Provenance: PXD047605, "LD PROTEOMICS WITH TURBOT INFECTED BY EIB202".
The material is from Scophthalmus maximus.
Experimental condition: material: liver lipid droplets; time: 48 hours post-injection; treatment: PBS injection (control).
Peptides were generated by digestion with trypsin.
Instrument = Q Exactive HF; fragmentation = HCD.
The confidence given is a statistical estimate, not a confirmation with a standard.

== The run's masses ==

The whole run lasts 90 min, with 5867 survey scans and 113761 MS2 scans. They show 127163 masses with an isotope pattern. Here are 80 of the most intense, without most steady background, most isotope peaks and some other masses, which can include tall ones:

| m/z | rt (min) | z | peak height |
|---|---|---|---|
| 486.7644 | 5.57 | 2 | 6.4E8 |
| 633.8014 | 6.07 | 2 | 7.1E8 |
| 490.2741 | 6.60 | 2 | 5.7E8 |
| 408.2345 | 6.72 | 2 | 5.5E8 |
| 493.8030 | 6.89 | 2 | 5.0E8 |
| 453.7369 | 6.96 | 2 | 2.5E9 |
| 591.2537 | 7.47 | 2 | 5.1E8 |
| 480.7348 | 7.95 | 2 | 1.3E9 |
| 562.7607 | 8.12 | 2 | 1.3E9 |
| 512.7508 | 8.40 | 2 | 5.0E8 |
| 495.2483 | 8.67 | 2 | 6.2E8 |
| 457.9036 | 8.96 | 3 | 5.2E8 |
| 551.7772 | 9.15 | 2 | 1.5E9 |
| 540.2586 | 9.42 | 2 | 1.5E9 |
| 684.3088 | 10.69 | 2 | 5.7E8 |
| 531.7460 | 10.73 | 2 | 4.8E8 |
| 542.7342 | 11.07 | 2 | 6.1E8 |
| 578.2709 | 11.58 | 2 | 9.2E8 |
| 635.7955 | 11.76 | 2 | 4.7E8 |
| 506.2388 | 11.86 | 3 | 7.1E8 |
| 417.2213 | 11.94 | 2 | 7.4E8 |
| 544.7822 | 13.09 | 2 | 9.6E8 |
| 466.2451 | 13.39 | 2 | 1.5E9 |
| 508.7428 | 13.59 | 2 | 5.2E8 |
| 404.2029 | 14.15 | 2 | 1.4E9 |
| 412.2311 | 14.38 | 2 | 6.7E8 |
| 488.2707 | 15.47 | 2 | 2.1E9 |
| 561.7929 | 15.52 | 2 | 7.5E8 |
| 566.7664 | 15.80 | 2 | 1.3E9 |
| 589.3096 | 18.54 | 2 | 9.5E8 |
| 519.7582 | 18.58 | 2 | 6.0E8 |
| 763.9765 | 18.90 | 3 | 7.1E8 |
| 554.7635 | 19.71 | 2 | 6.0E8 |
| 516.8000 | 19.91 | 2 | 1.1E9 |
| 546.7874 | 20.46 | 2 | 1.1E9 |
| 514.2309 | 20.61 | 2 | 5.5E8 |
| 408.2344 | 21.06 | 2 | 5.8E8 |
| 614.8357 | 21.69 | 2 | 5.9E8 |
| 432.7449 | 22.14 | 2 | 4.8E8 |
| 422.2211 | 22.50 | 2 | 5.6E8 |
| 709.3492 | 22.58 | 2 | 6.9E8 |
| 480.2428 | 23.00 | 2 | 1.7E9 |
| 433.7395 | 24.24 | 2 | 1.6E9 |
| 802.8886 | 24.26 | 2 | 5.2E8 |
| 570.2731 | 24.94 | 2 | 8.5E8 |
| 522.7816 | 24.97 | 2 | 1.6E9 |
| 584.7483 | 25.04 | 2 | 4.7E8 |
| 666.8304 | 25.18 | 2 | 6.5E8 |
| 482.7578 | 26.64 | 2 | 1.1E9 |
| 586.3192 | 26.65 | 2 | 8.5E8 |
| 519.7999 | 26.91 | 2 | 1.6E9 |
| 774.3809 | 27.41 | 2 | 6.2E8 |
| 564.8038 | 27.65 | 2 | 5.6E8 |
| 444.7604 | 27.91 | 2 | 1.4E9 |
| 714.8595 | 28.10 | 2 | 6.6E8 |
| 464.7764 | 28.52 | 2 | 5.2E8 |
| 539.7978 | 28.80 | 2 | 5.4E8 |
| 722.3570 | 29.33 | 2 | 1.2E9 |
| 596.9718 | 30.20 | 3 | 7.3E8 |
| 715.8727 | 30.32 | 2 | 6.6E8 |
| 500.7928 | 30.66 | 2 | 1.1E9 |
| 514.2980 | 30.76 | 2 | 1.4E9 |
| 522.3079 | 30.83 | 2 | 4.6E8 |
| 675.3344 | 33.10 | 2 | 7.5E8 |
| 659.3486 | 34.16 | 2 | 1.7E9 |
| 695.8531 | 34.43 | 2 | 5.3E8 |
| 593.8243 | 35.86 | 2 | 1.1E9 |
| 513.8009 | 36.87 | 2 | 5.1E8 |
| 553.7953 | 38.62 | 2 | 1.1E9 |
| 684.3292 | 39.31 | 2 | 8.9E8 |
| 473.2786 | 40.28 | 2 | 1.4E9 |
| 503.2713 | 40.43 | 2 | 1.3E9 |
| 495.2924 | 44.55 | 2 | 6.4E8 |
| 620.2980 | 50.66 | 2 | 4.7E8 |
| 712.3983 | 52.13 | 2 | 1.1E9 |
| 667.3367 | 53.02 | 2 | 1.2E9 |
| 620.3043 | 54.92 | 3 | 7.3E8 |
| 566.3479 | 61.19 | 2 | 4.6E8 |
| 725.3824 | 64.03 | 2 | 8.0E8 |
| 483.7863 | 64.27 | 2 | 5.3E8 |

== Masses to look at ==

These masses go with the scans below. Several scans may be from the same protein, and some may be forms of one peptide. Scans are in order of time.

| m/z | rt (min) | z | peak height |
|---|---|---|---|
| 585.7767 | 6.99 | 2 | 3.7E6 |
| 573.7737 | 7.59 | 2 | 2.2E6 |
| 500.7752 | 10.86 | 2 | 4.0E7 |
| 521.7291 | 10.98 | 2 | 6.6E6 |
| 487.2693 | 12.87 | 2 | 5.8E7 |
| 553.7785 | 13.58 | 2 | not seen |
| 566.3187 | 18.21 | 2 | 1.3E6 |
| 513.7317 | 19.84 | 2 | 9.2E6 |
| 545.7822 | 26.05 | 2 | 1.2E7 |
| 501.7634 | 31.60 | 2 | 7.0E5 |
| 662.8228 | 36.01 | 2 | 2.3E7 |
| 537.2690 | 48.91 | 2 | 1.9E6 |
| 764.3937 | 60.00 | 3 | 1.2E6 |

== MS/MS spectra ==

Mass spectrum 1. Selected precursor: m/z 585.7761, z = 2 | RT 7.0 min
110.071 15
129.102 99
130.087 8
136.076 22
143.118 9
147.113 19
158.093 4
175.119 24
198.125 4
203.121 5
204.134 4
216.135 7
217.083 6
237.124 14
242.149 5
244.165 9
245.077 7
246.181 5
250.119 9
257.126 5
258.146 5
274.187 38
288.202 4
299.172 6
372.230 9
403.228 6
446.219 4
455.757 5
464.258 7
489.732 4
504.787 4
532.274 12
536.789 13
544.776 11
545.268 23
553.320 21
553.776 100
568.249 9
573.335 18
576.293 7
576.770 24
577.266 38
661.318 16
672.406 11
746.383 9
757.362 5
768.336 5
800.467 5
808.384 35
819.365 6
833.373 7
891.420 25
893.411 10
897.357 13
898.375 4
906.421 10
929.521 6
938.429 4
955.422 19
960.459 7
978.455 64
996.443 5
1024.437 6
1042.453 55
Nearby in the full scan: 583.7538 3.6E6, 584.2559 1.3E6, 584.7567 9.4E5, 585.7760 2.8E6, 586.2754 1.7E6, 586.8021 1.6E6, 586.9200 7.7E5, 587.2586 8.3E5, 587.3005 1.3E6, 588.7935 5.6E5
Ranking: {"KSM[Oxidation]FEEEVR": "99%"}
Source protein: Lamin-B2 (F2P81_025318, A0A6A4RV99)
Annotation:
110.071 15 unknown
129.102 99 unknown
130.087 8 unknown
136.076 22 unknown
143.118 9 unknown
147.113 19 unknown
158.093 4 y1-NH3
175.119 24 y1
198.125 4 b2-H2O
203.121 5 unknown
204.134 4 unknown
216.135 7 b2
217.083 6 unknown
237.124 14 unknown
242.149 5 unknown
244.165 9 unknown
245.077 7 unknown
246.181 5 unknown
250.119 9 unknown
257.126 5 unknown
258.146 5 unknown
274.187 38 y2
288.202 4 unknown
299.172 6 b3-CH4SO
372.230 9 unknown
403.228 6 y3
446.219 4 unknown
455.757 5 unknown
464.258 7 unknown
489.732 4 unknown
504.787 4 unknown
532.274 12 y4
536.789 13 unknown
544.776 11 unknown
545.268 23 unknown
553.320 21 unknown
553.776 100 prec-CH4SO^2+
568.249 9 unknown
573.335 18 unknown
576.293 7 unknown
576.770 24 prec-H2O^2+
577.266 38 prec-NH3^2+
661.318 16 y5
672.406 11 unknown
746.383 9 unknown
757.362 5 unknown
768.336 5 b6
800.467 5 unknown
808.384 35 y6
819.365 6 unknown
833.373 7 b7-CH4SO
891.420 25 y7-CH4SO
893.411 10 unknown
897.357 13 b7
898.375 4 unknown
906.421 10 unknown
929.521 6 unknown
938.429 4 unknown
955.422 19 y7
960.459 7 unknown
978.455 64 y8-CH4SO
996.443 5 b8
1024.437 6 y8-H2O
1042.453 55 y8

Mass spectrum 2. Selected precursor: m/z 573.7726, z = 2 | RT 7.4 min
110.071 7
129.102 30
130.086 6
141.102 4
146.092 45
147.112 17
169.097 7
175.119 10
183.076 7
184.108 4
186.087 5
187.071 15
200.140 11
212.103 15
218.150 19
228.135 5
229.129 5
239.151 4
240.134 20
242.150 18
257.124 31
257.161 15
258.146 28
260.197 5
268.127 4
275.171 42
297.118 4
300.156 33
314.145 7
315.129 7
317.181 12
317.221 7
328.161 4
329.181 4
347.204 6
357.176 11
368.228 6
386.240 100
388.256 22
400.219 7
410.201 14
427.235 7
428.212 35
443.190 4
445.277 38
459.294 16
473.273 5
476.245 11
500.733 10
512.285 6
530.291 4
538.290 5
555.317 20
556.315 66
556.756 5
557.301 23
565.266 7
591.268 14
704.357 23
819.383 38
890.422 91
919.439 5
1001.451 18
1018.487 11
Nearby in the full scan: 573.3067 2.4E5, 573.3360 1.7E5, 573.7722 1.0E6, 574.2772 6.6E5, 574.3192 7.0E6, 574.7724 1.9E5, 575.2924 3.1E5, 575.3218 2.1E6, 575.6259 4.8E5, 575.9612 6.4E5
Ranking: {"[Carbamidomethyl]-AQADLDEATR": "85%", "other": "15%"}
Source protein: Lamin-B2 (F2P81_025318, A0A6A4RV99)
Annotation:
110.071 7 unknown
129.102 30 unknown
130.086 6 unknown
141.102 4 unknown
146.092 45 unknown
147.112 17 unknown
169.097 7 unknown
175.119 10 y1
183.076 7 unknown
184.108 4 unknown
186.087 5 unknown
187.071 15 unknown
200.140 11 unknown
212.103 15 unknown
218.150 19 unknown
228.135 5 unknown
229.129 5 a2
239.151 4 unknown
240.134 20 unknown
242.150 18 unknown
257.124 31 b2
257.161 15 unknown
258.146 28 unknown
260.197 5 unknown
268.127 4 unknown
275.171 42 unknown
297.118 4 unknown
300.156 33 int ADL
314.145 7 unknown
315.129 7 int QAD
317.181 12 unknown
317.221 7 unknown
328.161 4 b3
329.181 4 unknown
347.204 6 y3
357.176 11 unknown
368.228 6 unknown
386.240 100 unknown
388.256 22 unknown
400.219 7 unknown
410.201 14 unknown
427.235 7 unknown
428.212 35 int QADL
443.190 4 b4
445.277 38 unknown
459.294 16 unknown
473.273 5 unknown
476.245 11 y4
500.733 10 y9-H2O^2+
512.285 6 unknown
530.291 4 unknown
538.290 5 unknown
555.317 20 unknown
556.315 66 unknown
556.756 5 unknown
557.301 23 unknown
565.266 7 unknown
591.268 14 y5
704.357 23 y6
819.383 38 y7
890.422 91 y8
919.439 5 unknown
1001.451 18 y9-NH3
1018.487 11 y9

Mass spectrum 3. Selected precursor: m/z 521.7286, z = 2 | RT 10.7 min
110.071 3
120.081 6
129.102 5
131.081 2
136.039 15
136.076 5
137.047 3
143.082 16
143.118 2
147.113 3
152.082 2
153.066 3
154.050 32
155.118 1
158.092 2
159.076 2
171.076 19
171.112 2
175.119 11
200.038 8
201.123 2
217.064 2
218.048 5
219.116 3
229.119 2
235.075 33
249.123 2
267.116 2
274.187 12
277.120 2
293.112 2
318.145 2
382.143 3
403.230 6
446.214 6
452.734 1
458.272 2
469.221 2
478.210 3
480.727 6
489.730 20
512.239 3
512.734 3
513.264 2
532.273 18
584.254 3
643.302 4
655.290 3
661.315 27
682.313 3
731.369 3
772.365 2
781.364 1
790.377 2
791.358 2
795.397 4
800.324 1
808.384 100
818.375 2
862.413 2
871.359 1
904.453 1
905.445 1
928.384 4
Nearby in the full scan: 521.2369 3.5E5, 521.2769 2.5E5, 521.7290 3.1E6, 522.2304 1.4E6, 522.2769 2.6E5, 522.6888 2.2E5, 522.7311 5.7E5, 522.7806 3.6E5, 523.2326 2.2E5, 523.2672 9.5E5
Compared with scan 1, this peptide measures about 128.10 Da lighter. Recurring here: scan 1's y1, y2, y3, y4, y5 and y6.
Ranking: {"SM[Oxidation]FEEEVR": "99%"}
Source protein: Lamin-B2 (F2P81_025318, A0A6A4RV99)
Annotation:
110.071 3 unknown
120.081 6 imm F
129.102 5 unknown
131.081 2 unknown
136.039 15 unknown
136.076 5 unknown
137.047 3 unknown
143.082 16 unknown
143.118 2 unknown
147.113 3 unknown
152.082 2 unknown
153.066 3 unknown
154.050 32 unknown
155.118 1 unknown
158.092 2 y1-NH3
159.076 2 unknown
171.076 19 b2-CH4SO
171.112 2 unknown
175.119 11 y1
200.038 8 unknown
201.123 2 int EV-CO
217.064 2 b2-H2O
218.048 5 unknown
219.116 3 unknown
229.119 2 int EV
235.075 33 b2
249.123 2 int FE-CO
267.116 2 unknown
274.187 12 y2
277.120 2 int FE
293.112 2 unknown
318.145 2 b3-CH4SO
382.143 3 b3
403.230 6 y3
446.214 6 y7-CH4SO^2+
452.734 1 unknown
458.272 2 unknown
469.221 2 unknown
478.210 3 y7^2+
480.727 6 unknown
489.730 20 prec-CH4SO^2+
512.239 3 unknown
512.734 3 unknown
513.264 2 unknown
532.273 18 y4
584.254 3 unknown
643.302 4 y5-H2O
655.290 3 unknown
661.315 27 y5
682.313 3 unknown
731.369 3 unknown
772.365 2 unknown
781.364 1 unknown
790.377 2 y6-H2O
791.358 2 y6-NH3
795.397 4 unknown
800.324 1 unknown
808.384 100 y6
818.375 2 unknown
862.413 2 unknown
871.359 1 unknown
904.453 1 unknown
905.445 1 unknown
928.384 4 unknown
Probably co-isolated: LGSEADMYR/2 at m/z 521.24, with b2 171.112, y3 469.221, y4 584.254, y5 655.290, y7 871.359, y8 928.384

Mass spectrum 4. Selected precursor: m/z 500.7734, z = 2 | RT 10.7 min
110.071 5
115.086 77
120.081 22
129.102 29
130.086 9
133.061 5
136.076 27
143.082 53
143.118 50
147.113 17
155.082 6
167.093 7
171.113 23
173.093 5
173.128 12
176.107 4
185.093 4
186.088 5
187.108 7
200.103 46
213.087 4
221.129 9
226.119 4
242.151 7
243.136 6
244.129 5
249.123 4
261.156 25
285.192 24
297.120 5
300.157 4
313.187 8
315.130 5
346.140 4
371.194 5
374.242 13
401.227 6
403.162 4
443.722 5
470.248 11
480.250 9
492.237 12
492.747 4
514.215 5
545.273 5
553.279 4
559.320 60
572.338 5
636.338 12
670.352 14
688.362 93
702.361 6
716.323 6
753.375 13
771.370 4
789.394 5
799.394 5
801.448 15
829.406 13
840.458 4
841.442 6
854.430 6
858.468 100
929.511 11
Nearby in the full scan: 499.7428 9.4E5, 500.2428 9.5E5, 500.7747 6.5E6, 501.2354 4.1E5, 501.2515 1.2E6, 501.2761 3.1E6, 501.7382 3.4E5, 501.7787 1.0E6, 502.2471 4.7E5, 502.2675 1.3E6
Ranking: {"AAGLEGQLNK": "99%"}
Source protein: Lamin-B2 (F2P81_025318, A0A6A4RV99)
Annotation:
110.071 5 unknown
115.086 77 a2
120.081 22 unknown
129.102 29 y1-H2O
130.086 9 y1-NH3
133.061 5 unknown
136.076 27 unknown
143.082 53 b2
143.118 50 int GL-CO
147.113 17 y1
155.082 6 unknown
167.093 7 unknown
171.113 23 int GL
173.093 5 unknown
173.128 12 unknown
176.107 4 unknown
185.093 4 unknown
186.088 5 int GQ
187.108 7 unknown
200.103 46 b3
213.087 4 unknown
221.129 9 unknown
226.119 4 unknown
242.151 7 int QL
243.136 6 int LE
244.129 5 y2-NH3
249.123 4 unknown
261.156 25 y2
285.192 24 a4
297.120 5 int EGQ-H2O
300.157 4 int GLE
313.187 8 b4
315.130 5 int EGQ
346.140 4 unknown
371.194 5 int AGLE
374.242 13 y3
401.227 6 y7^2+
403.162 4 unknown
443.722 5 unknown
470.248 11 unknown
480.250 9 unknown
492.237 12 unknown
492.747 4 unknown
514.215 5 unknown
545.273 5 unknown
553.279 4 unknown
559.320 60 y5
572.338 5 unknown
636.338 12 unknown
670.352 14 y6-H2O
688.362 93 y6
702.361 6 unknown
716.323 6 unknown
753.375 13 unknown
771.370 4 unknown
789.394 5 unknown
799.394 5 unknown
801.448 15 y7
829.406 13 unknown
840.458 4 y8-H2O
841.442 6 y8-NH3
854.430 6 b9
858.468 100 y8
929.511 11 y9

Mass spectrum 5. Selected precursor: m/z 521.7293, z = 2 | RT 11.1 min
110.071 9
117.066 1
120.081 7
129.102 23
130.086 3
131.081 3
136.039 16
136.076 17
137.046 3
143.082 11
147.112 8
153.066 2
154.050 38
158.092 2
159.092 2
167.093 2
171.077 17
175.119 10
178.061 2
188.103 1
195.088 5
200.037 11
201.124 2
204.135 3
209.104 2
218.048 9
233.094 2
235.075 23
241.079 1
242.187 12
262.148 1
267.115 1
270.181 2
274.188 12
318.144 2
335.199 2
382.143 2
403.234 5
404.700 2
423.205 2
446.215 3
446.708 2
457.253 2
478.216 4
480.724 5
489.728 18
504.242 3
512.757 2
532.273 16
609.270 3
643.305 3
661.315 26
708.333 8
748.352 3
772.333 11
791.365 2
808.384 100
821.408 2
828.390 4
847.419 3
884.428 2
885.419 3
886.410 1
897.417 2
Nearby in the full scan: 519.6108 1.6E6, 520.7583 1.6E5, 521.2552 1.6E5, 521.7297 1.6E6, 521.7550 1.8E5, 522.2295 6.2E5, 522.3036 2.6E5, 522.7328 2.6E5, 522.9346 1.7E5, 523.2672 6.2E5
Same precursor as scan 3 and at about the same time. The peaks in common include scan 3's b3, y1, y2, y3, y4, y5, y6 and y7^2+.
Ranking: {"SM[Oxidation]FEEEVR": "99%"}
Source protein: Lamin-B2 (F2P81_025318, A0A6A4RV99)
Annotation:
110.071 9 unknown
117.066 1 unknown
120.081 7 imm F
129.102 23 unknown
130.086 3 unknown
131.081 3 unknown
136.039 16 unknown
136.076 17 unknown
137.046 3 unknown
143.082 11 unknown
147.112 8 unknown
153.066 2 unknown
154.050 38 unknown
158.092 2 y1-NH3
159.092 2 unknown
167.093 2 unknown
171.077 17 b2-CH4SO
175.119 10 y1
178.061 2 unknown
188.103 1 unknown
195.088 5 unknown
200.037 11 unknown
201.124 2 unknown
204.135 3 unknown
209.104 2 unknown
218.048 9 unknown
233.094 2 unknown
235.075 23 b2
241.079 1 unknown
242.187 12 unknown
262.148 1 unknown
267.115 1 unknown
270.181 2 unknown
274.188 12 y2
318.144 2 b3-CH4SO
335.199 2 unknown
382.143 2 b3
403.234 5 y3
404.700 2 y6^2+
423.205 2 unknown
446.215 3 y7-CH4SO^2+
446.708 2 unknown
457.253 2 unknown
478.216 4 y7^2+
480.724 5 unknown
489.728 18 prec-CH4SO^2+
504.242 3 unknown
512.757 2 unknown
532.273 16 y4
609.270 3 unknown
643.305 3 y5-H2O
661.315 26 y5
708.333 8 unknown
748.352 3 unknown
772.333 11 unknown
791.365 2 y6-NH3
808.384 100 y6
821.408 2 unknown
828.390 4 unknown
847.419 3 unknown
884.428 2 unknown
885.419 3 unknown
886.410 1 unknown
897.417 2 unknown

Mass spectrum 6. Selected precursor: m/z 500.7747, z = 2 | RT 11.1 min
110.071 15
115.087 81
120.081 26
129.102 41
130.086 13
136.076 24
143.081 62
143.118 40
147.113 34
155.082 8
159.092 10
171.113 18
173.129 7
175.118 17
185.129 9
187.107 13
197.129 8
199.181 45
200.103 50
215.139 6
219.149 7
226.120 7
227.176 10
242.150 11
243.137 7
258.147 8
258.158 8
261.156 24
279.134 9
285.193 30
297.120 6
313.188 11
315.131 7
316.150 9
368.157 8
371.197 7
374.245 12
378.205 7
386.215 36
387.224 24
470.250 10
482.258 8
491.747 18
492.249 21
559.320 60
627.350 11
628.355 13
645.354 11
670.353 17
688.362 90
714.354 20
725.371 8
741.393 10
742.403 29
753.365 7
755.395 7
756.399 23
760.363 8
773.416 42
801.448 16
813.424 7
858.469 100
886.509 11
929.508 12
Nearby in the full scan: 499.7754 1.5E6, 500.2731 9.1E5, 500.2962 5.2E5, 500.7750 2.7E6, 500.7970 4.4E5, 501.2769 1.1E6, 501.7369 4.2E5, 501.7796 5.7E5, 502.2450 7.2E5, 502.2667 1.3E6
Same precursor as scan 4 and at about the same time. The peaks in common include that scan's b4, y1, y2, y5, y6, y7, y8 and y9.
Ranking: {"AAGLEGQLNK": "99%"}
Source protein: Lamin-B2 (F2P81_025318, A0A6A4RV99)
Annotation:
110.071 15 unknown
115.087 81 a2
120.081 26 unknown
129.102 41 y1-H2O
130.086 13 y1-NH3
136.076 24 unknown
143.081 62 b2
143.118 40 int GL-CO
147.113 34 y1
155.082 8 unknown
159.092 10 unknown
171.113 18 int GL
173.129 7 unknown
175.118 17 unknown
185.129 9 unknown
187.107 13 unknown
197.129 8 unknown
199.181 45 unknown
200.103 50 b3
215.139 6 unknown
219.149 7 unknown
226.120 7 unknown
227.176 10 unknown
242.150 11 int QL
243.137 7 unknown
258.147 8 unknown
258.158 8 unknown
261.156 24 y2
279.134 9 unknown
285.193 30 a4
297.120 6 int EGQ-H2O
313.188 11 b4
315.131 7 int EGQ
316.150 9 unknown
368.157 8 unknown
371.197 7 unknown
374.245 12 unknown
378.205 7 unknown
386.215 36 unknown
387.224 24 unknown
470.250 10 unknown
482.258 8 unknown
491.747 18 unknown
492.249 21 unknown
559.320 60 y5
627.350 11 unknown
628.355 13 unknown
645.354 11 unknown
670.353 17 y6-H2O
688.362 90 y6
714.354 20 unknown
725.371 8 unknown
741.393 10 unknown
742.403 29 unknown
753.365 7 unknown
755.395 7 unknown
756.399 23 unknown
760.363 8 unknown
773.416 42 unknown
801.448 16 y7
813.424 7 unknown
858.469 100 y8
886.509 11 unknown
929.508 12 y9

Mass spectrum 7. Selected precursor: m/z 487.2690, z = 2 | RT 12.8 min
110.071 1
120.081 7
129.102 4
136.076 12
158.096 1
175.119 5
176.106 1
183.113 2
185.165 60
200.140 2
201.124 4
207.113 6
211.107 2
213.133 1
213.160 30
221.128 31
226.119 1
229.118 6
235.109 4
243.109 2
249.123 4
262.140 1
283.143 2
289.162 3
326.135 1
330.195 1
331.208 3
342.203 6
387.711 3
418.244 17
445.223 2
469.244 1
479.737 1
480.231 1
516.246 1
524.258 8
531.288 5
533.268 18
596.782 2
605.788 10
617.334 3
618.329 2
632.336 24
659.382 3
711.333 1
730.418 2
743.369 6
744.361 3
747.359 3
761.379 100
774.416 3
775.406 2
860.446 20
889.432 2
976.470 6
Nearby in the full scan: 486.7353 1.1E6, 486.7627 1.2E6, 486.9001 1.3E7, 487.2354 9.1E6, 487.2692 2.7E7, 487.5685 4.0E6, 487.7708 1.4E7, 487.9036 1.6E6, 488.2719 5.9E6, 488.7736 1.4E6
Ranking: {"IVEVDSGVR": "99%"}
Source protein: Lamin-B2 (F2P81_025318, A0A6A4RV99)
Annotation:
110.071 1 unknown
120.081 7 unknown
129.102 4 unknown
136.076 12 unknown
158.096 1 unknown
175.119 5 y1
176.106 1 unknown
183.113 2 unknown
185.165 60 a2
200.140 2 unknown
201.124 4 int VE-CO
207.113 6 unknown
211.107 2 int VE-H2O
213.133 1 unknown
213.160 30 b2
221.128 31 unknown
226.119 1 unknown
229.118 6 int VE
235.109 4 unknown
243.109 2 unknown
249.123 4 unknown
262.140 1 unknown
283.143 2 unknown
289.162 3 unknown
326.135 1 unknown
330.195 1 unknown
331.208 3 y3
342.203 6 b3
387.711 3 unknown
418.244 17 y4
445.223 2 unknown
469.244 1 unknown
479.737 1 unknown
480.231 1 unknown
516.246 1 y5-NH3
524.258 8 unknown
531.288 5 unknown
533.268 18 y5
596.782 2 unknown
605.788 10 unknown
617.334 3 unknown
618.329 2 unknown
632.336 24 y6
659.382 3 unknown
711.333 1 unknown
730.418 2 unknown
743.369 6 y7-H2O
744.361 3 unknown
747.359 3 unknown
761.379 100 y7
774.416 3 unknown
775.406 2 unknown
860.446 20 y8
889.432 2 unknown
976.470 6 unknown

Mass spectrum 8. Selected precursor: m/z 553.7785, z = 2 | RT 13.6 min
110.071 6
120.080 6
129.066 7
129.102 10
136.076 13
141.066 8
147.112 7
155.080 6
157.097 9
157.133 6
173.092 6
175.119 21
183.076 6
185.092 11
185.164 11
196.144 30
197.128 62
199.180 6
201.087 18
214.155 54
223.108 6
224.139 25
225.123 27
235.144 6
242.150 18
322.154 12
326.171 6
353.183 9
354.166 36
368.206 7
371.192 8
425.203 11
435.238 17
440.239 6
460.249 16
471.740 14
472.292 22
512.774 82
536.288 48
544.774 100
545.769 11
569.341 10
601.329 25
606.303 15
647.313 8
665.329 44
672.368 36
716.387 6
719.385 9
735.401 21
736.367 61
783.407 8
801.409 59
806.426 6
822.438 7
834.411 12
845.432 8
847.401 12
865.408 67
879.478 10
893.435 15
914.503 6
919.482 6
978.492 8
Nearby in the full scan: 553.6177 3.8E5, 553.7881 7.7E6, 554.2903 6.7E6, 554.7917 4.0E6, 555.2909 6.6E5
Ranking: {"QLEAETLM[Oxidation]R": "99%"}
Source protein: Lamin-B2 (F2P81_025318, A0A6A4RV99)
Annotation:
110.071 6 unknown
120.080 6 unknown
129.066 7 unknown
129.102 10 unknown
136.076 13 unknown
141.066 8 unknown
147.112 7 unknown
155.080 6 unknown
157.097 9 unknown
157.133 6 unknown
173.092 6 int EA-CO
175.119 21 y1
183.076 6 int EA-H2O
185.092 11 unknown
185.164 11 unknown
196.144 30 unknown
197.128 62 unknown
199.180 6 unknown
201.087 18 int EA
214.155 54 a2
223.108 6 unknown
224.139 25 b2-H2O
225.123 27 b2-NH3
235.144 6 unknown
242.150 18 b2
322.154 12 y2
326.171 6 unknown
353.183 9 b3-H2O
354.166 36 b3-NH3
368.206 7 unknown
371.192 8 b3
425.203 11 b4-NH3
435.238 17 y3
440.239 6 unknown
460.249 16 unknown
471.740 14 unknown
472.292 22 unknown
512.774 82 unknown
536.288 48 y4
544.774 100 prec-H2O^2+
545.769 11 unknown
569.341 10 unknown
601.329 25 y5-CH4SO
606.303 15 unknown
647.313 8 y5-H2O
665.329 44 y5
672.368 36 y6-CH4SO
716.387 6 unknown
719.385 9 unknown
735.401 21 unknown
736.367 61 y6
783.407 8 unknown
801.409 59 y7-CH4SO
806.426 6 unknown
822.438 7 unknown
834.411 12 unknown
845.432 8 unknown
847.401 12 y7-H2O
865.408 67 y7
879.478 10 unknown
893.435 15 unknown
914.503 6 unknown
919.482 6 unknown
978.492 8 y8

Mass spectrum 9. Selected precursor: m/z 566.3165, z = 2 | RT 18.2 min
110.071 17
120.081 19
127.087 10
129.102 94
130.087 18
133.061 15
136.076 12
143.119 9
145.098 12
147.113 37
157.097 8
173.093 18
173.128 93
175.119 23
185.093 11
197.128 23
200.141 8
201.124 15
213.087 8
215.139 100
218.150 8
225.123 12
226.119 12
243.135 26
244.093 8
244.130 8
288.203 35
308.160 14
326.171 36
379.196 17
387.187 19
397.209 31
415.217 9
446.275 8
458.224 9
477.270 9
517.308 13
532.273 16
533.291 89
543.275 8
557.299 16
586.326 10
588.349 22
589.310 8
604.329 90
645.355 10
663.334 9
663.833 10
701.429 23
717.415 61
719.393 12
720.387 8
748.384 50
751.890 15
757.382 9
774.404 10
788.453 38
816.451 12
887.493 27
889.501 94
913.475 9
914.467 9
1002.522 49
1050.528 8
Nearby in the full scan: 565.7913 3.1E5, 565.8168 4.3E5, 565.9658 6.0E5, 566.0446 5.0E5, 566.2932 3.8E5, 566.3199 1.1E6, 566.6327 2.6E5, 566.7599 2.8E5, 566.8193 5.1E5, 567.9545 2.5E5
Ranking: {"KDADLAAALSR via the M+1 peak": "90%"}
Source protein: Lamin-B2 (F2P81_025318, A0A6A4RV99)
Annotation:
110.071 17 unknown
120.081 19 unknown
127.087 10 unknown
129.102 94 unknown
130.087 18 unknown
133.061 15 unknown
136.076 12 unknown
143.119 9 unknown
145.098 12 unknown
147.113 37 unknown
157.097 8 unknown
173.093 18 unknown
173.128 93 unknown
175.119 23 y1
185.093 11 unknown
197.128 23 unknown
200.141 8 unknown
201.124 15 unknown
213.087 8 unknown
215.139 100 unknown
218.150 8 unknown
225.123 12 unknown
226.119 12 b2-H2O
243.135 26 unknown
244.093 8 unknown
244.130 8 b2
288.203 35 unknown
308.160 14 unknown
326.171 36 unknown
379.196 17 unknown
387.187 19 unknown
397.209 31 unknown
415.217 9 unknown
446.275 8 y4
458.224 9 unknown
477.270 9 unknown
517.308 13 y5
532.273 16 unknown
533.291 89 unknown
543.275 8 b5
557.299 16 prec-NH3^2+
586.326 10 unknown
588.349 22 y6
589.310 8 unknown
604.329 90 unknown
645.355 10 unknown
663.334 9 unknown
663.833 10 unknown
701.429 23 y7
717.415 61 unknown
719.393 12 unknown
720.387 8 unknown
748.384 50 unknown
751.890 15 unknown
757.382 9 unknown
774.404 10 unknown
788.453 38 unknown
816.451 12 y8
887.493 27 y9
889.501 94 unknown
913.475 9 unknown
914.467 9 unknown
1002.522 49 y10
1050.528 8 unknown

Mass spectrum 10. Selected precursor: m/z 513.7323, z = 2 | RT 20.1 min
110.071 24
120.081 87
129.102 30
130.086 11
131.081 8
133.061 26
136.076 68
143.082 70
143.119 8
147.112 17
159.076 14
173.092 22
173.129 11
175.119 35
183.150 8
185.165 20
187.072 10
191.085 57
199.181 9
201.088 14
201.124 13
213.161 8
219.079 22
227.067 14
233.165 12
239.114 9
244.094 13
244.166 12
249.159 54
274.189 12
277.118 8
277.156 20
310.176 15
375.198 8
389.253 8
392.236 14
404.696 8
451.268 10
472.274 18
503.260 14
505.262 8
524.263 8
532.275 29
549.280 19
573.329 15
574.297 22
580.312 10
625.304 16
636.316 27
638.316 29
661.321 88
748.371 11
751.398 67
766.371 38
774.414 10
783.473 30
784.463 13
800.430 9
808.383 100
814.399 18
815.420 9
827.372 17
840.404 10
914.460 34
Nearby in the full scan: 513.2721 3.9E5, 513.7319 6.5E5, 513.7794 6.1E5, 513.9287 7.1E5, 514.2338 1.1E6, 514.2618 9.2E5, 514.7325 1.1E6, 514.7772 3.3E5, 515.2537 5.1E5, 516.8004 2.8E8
Against scan 3, this peptide measures about 15.99 Da lighter. Shared peaks include scan 3's y1, y2, y4, y5 and y6. Moved by the same mass: that scan's b2 to 219.079.
Ranking: {"SMFEEEVR": "95%"}
Source protein: Lamin-B2 (F2P81_025318, A0A6A4RV99)
Annotation:
110.071 24 unknown
120.081 87 imm F
129.102 30 unknown
130.086 11 unknown
131.081 8 unknown
133.061 26 unknown
136.076 68 unknown
143.082 70 unknown
143.119 8 unknown
147.112 17 unknown
159.076 14 unknown
173.092 22 unknown
173.129 11 unknown
175.119 35 y1
183.150 8 unknown
185.165 20 unknown
187.072 10 unknown
191.085 57 a2
199.181 9 unknown
201.088 14 unknown
201.124 13 unknown
213.161 8 unknown
219.079 22 b2
227.067 14 unknown
233.165 12 unknown
239.114 9 unknown
244.094 13 unknown
244.166 12 unknown
249.159 54 unknown
274.189 12 y2
277.118 8 unknown
277.156 20 unknown
310.176 15 unknown
375.198 8 unknown
389.253 8 unknown
392.236 14 unknown
404.696 8 y6^2+
451.268 10 unknown
472.274 18 unknown
503.260 14 unknown
505.262 8 unknown
524.263 8 unknown
532.275 29 y4
549.280 19 unknown
573.329 15 unknown
574.297 22 unknown
580.312 10 unknown
625.304 16 unknown
636.316 27 unknown
638.316 29 unknown
661.321 88 y5
748.371 11 unknown
751.398 67 unknown
766.371 38 unknown
774.414 10 unknown
783.473 30 unknown
784.463 13 unknown
800.430 9 unknown
808.383 100 y6
814.399 18 unknown
815.420 9 unknown
827.372 17 unknown
840.404 10 unknown
914.460 34 unknown

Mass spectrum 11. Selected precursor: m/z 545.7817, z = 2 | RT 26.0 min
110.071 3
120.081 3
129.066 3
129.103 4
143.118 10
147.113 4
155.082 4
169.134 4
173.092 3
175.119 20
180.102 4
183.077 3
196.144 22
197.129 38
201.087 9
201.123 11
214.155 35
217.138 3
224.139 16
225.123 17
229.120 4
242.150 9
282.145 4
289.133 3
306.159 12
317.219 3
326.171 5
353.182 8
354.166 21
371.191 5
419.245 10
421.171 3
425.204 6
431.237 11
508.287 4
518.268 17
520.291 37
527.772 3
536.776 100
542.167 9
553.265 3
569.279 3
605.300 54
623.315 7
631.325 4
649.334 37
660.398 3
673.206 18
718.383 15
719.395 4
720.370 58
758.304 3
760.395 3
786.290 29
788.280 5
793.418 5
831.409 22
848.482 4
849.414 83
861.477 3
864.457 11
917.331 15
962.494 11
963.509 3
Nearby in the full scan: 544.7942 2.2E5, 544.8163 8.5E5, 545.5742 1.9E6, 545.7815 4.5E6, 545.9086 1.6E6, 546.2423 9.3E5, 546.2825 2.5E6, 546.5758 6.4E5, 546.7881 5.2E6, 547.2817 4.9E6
Relative to scan 8, the neutral mass is about 15.99 Da lighter. Recurring here: scan 8's b2, b3 and y1. Moved by the same mass: scan 8's y2 to 306.159, y3 to 419.245, y4 to 520.291, y5 to 649.334, y6 to 720.370.
Ranking: {"QLEAETLMR": "99%"}
Source protein: Lamin-B2 (F2P81_025318, A0A6A4RV99)
Annotation:
110.071 3 unknown
120.081 3 unknown
129.066 3 unknown
129.103 4 unknown
143.118 10 unknown
147.113 4 unknown
155.082 4 unknown
169.134 4 unknown
173.092 3 int EA-CO
175.119 20 y1
180.102 4 unknown
183.077 3 int EA-H2O
196.144 22 unknown
197.129 38 unknown
201.087 9 int EA
201.123 11 unknown
214.155 35 a2
217.138 3 unknown
224.139 16 b2-H2O
225.123 17 b2-NH3
229.120 4 unknown
242.150 9 b2
282.145 4 unknown
289.133 3 y2-NH3
306.159 12 y2
317.219 3 unknown
326.171 5 unknown
353.182 8 b3-H2O
354.166 21 b3-NH3
371.191 5 b3
419.245 10 y3
421.171 3 unknown
425.204 6 unknown
431.237 11 unknown
508.287 4 unknown
518.268 17 unknown
520.291 37 y4
527.772 3 unknown
536.776 100 prec-H2O^2+
542.167 9 unknown
553.265 3 b5-H2O
569.279 3 unknown
605.300 54 unknown
623.315 7 unknown
631.325 4 y5-H2O
649.334 37 y5
660.398 3 unknown
673.206 18 unknown
718.383 15 unknown
719.395 4 unknown
720.370 58 y6
758.304 3 unknown
760.395 3 unknown
786.290 29 unknown
788.280 5 unknown
793.418 5 unknown
831.409 22 y7-H2O
848.482 4 unknown
849.414 83 y7
861.477 3 unknown
864.457 11 unknown
917.331 15 unknown
962.494 11 y8
963.509 3 unknown
Probably co-isolated: DC[Carbamidomethyl]HEMLMISSGQAR/3 at m/z 545.57, with y4 431.237, y5 518.268, b4 542.167, y6 605.300, b5 673.206, y7 718.383, b6 786.290, b7 917.331

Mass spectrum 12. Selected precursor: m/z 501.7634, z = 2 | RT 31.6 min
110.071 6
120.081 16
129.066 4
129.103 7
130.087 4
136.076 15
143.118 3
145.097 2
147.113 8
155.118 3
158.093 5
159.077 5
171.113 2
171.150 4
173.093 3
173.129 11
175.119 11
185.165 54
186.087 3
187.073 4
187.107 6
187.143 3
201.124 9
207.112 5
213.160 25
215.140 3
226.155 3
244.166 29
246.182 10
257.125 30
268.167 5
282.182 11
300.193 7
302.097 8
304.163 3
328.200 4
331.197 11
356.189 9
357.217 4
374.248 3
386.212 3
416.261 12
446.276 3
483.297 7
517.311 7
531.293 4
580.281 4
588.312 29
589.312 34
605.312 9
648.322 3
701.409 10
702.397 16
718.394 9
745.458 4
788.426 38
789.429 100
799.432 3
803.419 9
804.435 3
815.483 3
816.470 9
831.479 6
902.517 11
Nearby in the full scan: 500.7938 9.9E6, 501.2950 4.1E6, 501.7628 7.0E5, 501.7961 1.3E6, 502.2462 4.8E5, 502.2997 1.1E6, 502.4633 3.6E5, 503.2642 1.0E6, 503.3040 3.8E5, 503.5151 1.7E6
Ranking: {"DADLAAALSR": "60%", "other": "40%"}
Source protein: Lamin-B2 (F2P81_025318, A0A6A4RV99), if the peptide is right
Annotation:
110.071 6 unknown
120.081 16 unknown
129.066 4 unknown
129.103 7 unknown
130.087 4 unknown
136.076 15 unknown
143.118 3 unknown
145.097 2 unknown
147.113 8 unknown
155.118 3 unknown
158.093 5 y1-NH3
159.077 5 a2
171.113 2 unknown
171.150 4 unknown
173.093 3 unknown
173.129 11 unknown
175.119 11 y1
185.165 54 unknown
186.087 3 unknown
187.073 4 b2
187.107 6 unknown
187.143 3 unknown
201.124 9 unknown
207.112 5 unknown
213.160 25 unknown
215.140 3 unknown
226.155 3 unknown
244.166 29 unknown
246.182 10 unknown
257.125 30 unknown
268.167 5 unknown
282.182 11 unknown
300.193 7 unknown
302.097 8 b3
304.163 3 unknown
328.200 4 unknown
331.197 11 unknown
356.189 9 unknown
357.217 4 unknown
374.248 3 unknown
386.212 3 unknown
416.261 12 unknown
446.276 3 y4
483.297 7 unknown
517.311 7 y5
531.293 4 unknown
580.281 4 unknown
588.312 29 unknown
589.312 34 unknown
605.312 9 unknown
648.322 3 unknown
701.409 10 unknown
702.397 16 unknown
718.394 9 unknown
745.458 4 unknown
788.426 38 unknown
789.429 100 unknown
799.432 3 y8-NH3
803.419 9 unknown
804.435 3 unknown
815.483 3 unknown
816.470 9 y8
831.479 6 unknown
902.517 11 unknown
Probably co-isolated: VLSIGDGIAR/2 at m/z 500.79, with b2 213.160, b3 300.193, y4 416.261, y5 531.293, y6 588.312, y8 788.426

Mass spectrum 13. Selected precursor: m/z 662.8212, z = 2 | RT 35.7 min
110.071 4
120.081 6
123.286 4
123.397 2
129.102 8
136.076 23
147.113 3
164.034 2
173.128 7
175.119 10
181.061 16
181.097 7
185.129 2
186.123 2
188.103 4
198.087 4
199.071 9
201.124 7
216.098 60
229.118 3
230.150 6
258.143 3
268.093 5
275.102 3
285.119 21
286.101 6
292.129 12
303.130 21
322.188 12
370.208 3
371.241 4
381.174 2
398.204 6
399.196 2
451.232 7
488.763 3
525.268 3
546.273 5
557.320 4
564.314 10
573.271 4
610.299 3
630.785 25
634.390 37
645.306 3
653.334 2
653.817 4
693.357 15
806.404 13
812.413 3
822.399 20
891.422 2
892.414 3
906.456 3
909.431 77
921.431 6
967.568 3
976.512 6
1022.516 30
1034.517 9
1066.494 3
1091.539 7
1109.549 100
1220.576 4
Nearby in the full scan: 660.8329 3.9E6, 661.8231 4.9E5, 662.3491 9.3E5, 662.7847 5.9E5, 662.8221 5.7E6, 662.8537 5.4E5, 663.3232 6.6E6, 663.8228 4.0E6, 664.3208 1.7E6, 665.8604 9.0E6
Ranking: {"SQSLSEELEFR": "99%"}
Source protein: Lamin-B2 (F2P81_025318, A0A6A4RV99)
Annotation:
110.071 4 unknown
120.081 6 imm F
123.286 4 unknown
123.397 2 unknown
129.102 8 unknown
136.076 23 unknown
147.113 3 unknown
164.034 2 unknown
173.128 7 int SL-CO
175.119 10 y1
181.061 16 unknown
181.097 7 unknown
185.129 2 unknown
186.123 2 unknown
188.103 4 a2
198.087 4 b2-H2O
199.071 9 b2-NH3
201.124 7 int SL
216.098 60 b2
229.118 3 unknown
230.150 6 unknown
258.143 3 unknown
268.093 5 unknown
275.102 3 unknown
285.119 21 b3-H2O
286.101 6 b3-NH3
292.129 12 unknown
303.130 21 b3
322.188 12 y2
370.208 3 unknown
371.241 4 unknown
381.174 2 unknown
398.204 6 b4-H2O
399.196 2 unknown
451.232 7 y3
488.763 3 unknown
525.268 3 unknown
546.273 5 y9-H2O^2+
557.320 4 unknown
564.314 10 y4
573.271 4 unknown
610.299 3 y10-H2O^2+
630.785 25 unknown
634.390 37 unknown
645.306 3 unknown
653.334 2 unknown
653.817 4 prec-H2O^2+
693.357 15 y5
806.404 13 unknown
812.413 3 unknown
822.399 20 y6
891.422 2 y7-H2O
892.414 3 y7-NH3
906.456 3 unknown
909.431 77 y7
921.431 6 unknown
967.568 3 unknown
976.512 6 unknown
1022.516 30 y8
1034.517 9 unknown
1066.494 3 unknown
1091.539 7 y9-H2O
1109.549 100 y9
1220.576 4 y10-NH3

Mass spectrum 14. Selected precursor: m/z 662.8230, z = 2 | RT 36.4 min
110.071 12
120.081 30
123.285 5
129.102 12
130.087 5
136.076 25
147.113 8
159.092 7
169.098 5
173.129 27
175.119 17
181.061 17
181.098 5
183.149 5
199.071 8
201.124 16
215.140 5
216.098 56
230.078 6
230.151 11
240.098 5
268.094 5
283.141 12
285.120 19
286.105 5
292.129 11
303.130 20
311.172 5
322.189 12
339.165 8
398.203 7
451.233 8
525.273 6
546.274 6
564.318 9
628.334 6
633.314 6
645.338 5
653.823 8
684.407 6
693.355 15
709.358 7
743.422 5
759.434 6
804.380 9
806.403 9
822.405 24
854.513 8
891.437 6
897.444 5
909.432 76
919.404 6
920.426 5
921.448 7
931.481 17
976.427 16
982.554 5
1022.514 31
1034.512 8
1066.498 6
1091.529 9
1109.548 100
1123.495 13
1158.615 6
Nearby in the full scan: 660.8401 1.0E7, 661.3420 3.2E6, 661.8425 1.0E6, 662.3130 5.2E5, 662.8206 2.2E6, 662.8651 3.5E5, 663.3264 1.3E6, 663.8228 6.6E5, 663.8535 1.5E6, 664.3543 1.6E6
The same precursor as scan 13. Shared peaks include that scan's y2, y3, y4, y5, y6, y7, y8 and y9.
Ranking: {"SQSLSEELEFR": "99%"}
Source protein: Lamin-B2 (F2P81_025318, A0A6A4RV99)
Annotation:
110.071 12 unknown
120.081 30 imm F
123.285 5 unknown
129.102 12 unknown
130.087 5 unknown
136.076 25 unknown
147.113 8 unknown
159.092 7 unknown
169.098 5 unknown
173.129 27 int SL-CO
175.119 17 y1
181.061 17 unknown
181.098 5 unknown
183.149 5 unknown
199.071 8 b2-NH3
201.124 16 int SL
215.140 5 unknown
216.098 56 b2
230.078 6 unknown
230.151 11 unknown
240.098 5 unknown
268.094 5 unknown
283.141 12 unknown
285.120 19 b3-H2O
286.105 5 b3-NH3
292.129 11 unknown
303.130 20 b3
311.172 5 unknown
322.189 12 y2
339.165 8 unknown
398.203 7 b4-H2O
451.233 8 y3
525.273 6 unknown
546.274 6 y9-H2O^2+
564.318 9 y4
628.334 6 unknown
633.314 6 unknown
645.338 5 unknown
653.823 8 prec-H2O^2+
684.407 6 unknown
693.355 15 y5
709.358 7 unknown
743.422 5 unknown
759.434 6 unknown
804.380 9 y6-H2O
806.403 9 unknown
822.405 24 y6
854.513 8 unknown
891.437 6 unknown
897.444 5 unknown
909.432 76 y7
919.404 6 unknown
920.426 5 unknown
921.448 7 unknown
931.481 17 unknown
976.427 16 unknown
982.554 5 unknown
1022.514 31 y8
1034.512 8 unknown
1066.498 6 unknown
1091.529 9 y9-H2O
1109.548 100 y9
1123.495 13 unknown
1158.615 6 unknown

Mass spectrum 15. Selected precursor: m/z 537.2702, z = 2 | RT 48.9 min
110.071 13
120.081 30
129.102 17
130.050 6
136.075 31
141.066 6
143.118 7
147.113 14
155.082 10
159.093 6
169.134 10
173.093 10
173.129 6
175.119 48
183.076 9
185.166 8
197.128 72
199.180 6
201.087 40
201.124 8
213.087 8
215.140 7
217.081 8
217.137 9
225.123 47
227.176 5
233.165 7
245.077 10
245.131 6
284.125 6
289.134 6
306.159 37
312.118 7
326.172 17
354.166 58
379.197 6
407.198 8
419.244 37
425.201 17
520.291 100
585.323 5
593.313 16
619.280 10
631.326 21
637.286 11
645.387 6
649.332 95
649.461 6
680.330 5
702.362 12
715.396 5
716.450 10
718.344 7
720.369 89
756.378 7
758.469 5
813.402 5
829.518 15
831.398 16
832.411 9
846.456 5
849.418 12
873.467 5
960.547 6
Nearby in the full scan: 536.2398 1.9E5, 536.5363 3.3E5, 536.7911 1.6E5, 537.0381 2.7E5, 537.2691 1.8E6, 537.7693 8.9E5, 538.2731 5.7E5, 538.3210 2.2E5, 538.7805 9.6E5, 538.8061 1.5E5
Relative to scan 11, the neutral mass is about 17.02 Da lighter. The peaks in common include that scan's y1, y2, y3, y4, y5, y6 and y7. Moved by the same mass: that scan's b2 to 225.123, b3 to 354.166.
Ranking: {"[Gln->pyro-Glu]-QLEAETLMR": "99%"}
Source protein: Lamin-B2 (F2P81_025318, A0A6A4RV99)
Annotation:
110.071 13 unknown
120.081 30 unknown
129.102 17 unknown
130.050 6 unknown
136.075 31 unknown
141.066 6 unknown
143.118 7 unknown
147.113 14 unknown
155.082 10 unknown
159.093 6 unknown
169.134 10 unknown
173.093 10 int EA-CO
173.129 6 unknown
175.119 48 y1
183.076 9 int EA-H2O
185.166 8 unknown
197.128 72 a2
199.180 6 unknown
201.087 40 int EA
201.124 8 unknown
213.087 8 unknown
215.140 7 int TL
217.081 8 unknown
217.137 9 int LM-CO
225.123 47 b2
227.176 5 unknown
233.165 7 unknown
245.077 10 unknown
245.131 6 int LM
284.125 6 unknown
289.134 6 y2-NH3
306.159 37 y2
312.118 7 unknown
326.172 17 a3
354.166 58 b3
379.197 6 unknown
407.198 8 unknown
419.244 37 y3
425.201 17 b4
520.291 100 y4
585.323 5 unknown
593.313 16 unknown
619.280 10 unknown
631.326 21 y5-H2O
637.286 11 b6-H2O
645.387 6 unknown
649.332 95 y5
649.461 6 unknown
680.330 5 unknown
702.362 12 y6-H2O
715.396 5 unknown
716.450 10 unknown
718.344 7 unknown
720.369 89 y6
756.378 7 unknown
758.469 5 unknown
813.402 5 unknown
829.518 15 unknown
831.398 16 y7-H2O
832.411 9 unknown
846.456 5 unknown
849.418 12 y7
873.467 5 unknown
960.547 6 unknown

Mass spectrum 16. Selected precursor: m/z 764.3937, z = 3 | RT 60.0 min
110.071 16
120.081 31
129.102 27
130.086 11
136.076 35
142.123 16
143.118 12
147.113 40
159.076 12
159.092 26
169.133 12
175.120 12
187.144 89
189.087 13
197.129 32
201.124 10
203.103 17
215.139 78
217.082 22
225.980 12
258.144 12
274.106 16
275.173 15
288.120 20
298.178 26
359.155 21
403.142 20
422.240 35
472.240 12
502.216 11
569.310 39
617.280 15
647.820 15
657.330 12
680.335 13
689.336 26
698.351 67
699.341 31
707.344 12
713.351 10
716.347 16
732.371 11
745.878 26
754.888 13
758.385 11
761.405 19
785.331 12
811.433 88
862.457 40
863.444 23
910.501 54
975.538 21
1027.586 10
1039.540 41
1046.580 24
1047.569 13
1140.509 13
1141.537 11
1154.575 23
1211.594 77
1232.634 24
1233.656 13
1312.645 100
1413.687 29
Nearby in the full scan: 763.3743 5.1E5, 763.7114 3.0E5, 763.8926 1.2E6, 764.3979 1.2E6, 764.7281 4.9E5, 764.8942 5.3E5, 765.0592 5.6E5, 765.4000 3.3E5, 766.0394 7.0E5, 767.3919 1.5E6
Ranking: {"SEAALSTALSQN[Deamidated]AALTSELADVK": "85%", "other": "15%"}
Source protein: Lamin-B2 (F2P81_025318, A0A6A4RV99)
Annotation:
110.071 16 unknown
120.081 31 unknown
129.102 27 y1-H2O
130.086 11 y1-NH3
136.076 35 unknown
142.123 16 unknown
143.118 12 unknown
147.113 40 y1
159.076 12 unknown
159.092 26 unknown
169.133 12 unknown
175.120 12 unknown
187.144 89 unknown
189.087 13 a2
197.129 32 unknown
201.124 10 unknown
203.103 17 unknown
215.139 78 unknown
217.082 22 b2
225.980 12 unknown
258.144 12 unknown
274.106 16 unknown
275.173 15 unknown
288.120 20 b3
298.178 26 unknown
359.155 21 b4
403.142 20 unknown
422.240 35 unknown
472.240 12 b5
502.216 11 unknown
569.310 39 unknown
617.280 15 unknown
647.820 15 unknown
657.330 12 unknown
680.335 13 unknown
689.336 26 unknown
698.351 67 unknown
699.341 31 unknown
707.344 12 unknown
713.351 10 b8-H2O
716.347 16 unknown
732.371 11 unknown
745.878 26 unknown
754.888 13 unknown
758.385 11 prec-H2O^3+
761.405 19 y7
785.331 12 unknown
811.433 88 unknown
862.457 40 y8
863.444 23 unknown
910.501 54 unknown
975.538 21 y9
1027.586 10 unknown
1039.540 41 unknown
1046.580 24 y10
1047.569 13 unknown
1140.509 13 unknown
1141.537 11 unknown
1154.575 23 unknown
1211.594 77 unknown
1232.634 24 y12
1233.656 13 unknown
1312.645 100 unknown
1413.687 29 unknown

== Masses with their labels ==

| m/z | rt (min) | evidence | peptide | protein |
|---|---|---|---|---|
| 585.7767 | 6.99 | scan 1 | KSM[Oxidation]FEEEVR | Lamin-B2 (A0A6A4RV99) |
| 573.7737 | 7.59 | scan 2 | [Carbamidomethyl]-AQADLDEATR | Lamin-B2 (A0A6A4RV99) |
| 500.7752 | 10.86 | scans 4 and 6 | AAGLEGQLNK | Lamin-B2 (A0A6A4RV99) |
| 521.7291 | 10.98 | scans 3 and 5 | SM[Oxidation]FEEEVR | Lamin-B2 (A0A6A4RV99) |
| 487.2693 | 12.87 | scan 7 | IVEVDSGVR | Lamin-B2 (A0A6A4RV99) |
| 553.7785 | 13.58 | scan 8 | QLEAETLM[Oxidation]R | Lamin-B2 (A0A6A4RV99) |
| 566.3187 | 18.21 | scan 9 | KDADLAAALSR via the M+1 peak | Lamin-B2 (A0A6A4RV99) |
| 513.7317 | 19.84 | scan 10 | SMFEEEVR | Lamin-B2 (A0A6A4RV99) |
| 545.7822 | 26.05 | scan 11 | QLEAETLMR | Lamin-B2 (A0A6A4RV99) |
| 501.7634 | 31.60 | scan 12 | DADLAAALSR (uncertain) | Lamin-B2 (A0A6A4RV99), if the peptide is right |
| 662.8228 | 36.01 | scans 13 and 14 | SQSLSEELEFR | Lamin-B2 (A0A6A4RV99) |
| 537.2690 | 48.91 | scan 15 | [Gln->pyro-Glu]-QLEAETLMR | Lamin-B2 (A0A6A4RV99) |
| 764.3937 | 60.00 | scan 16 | SEAALSTALSQN[Deamidated]AALTSELADVK | Lamin-B2 (A0A6A4RV99) |

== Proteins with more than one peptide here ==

- Scans 1, 2, 3, 4, 5, 6, 7, 8, 9, 10, 11, 13, 14, 15 and 16: 9 peptides of Lamin-B2 (F2P81_025318, A0A6A4RV99). These scans cover residues 107-116, 121-164, 180-188, 195-214 and 224-232 of its 726 residues. Scan 12 may belong here too.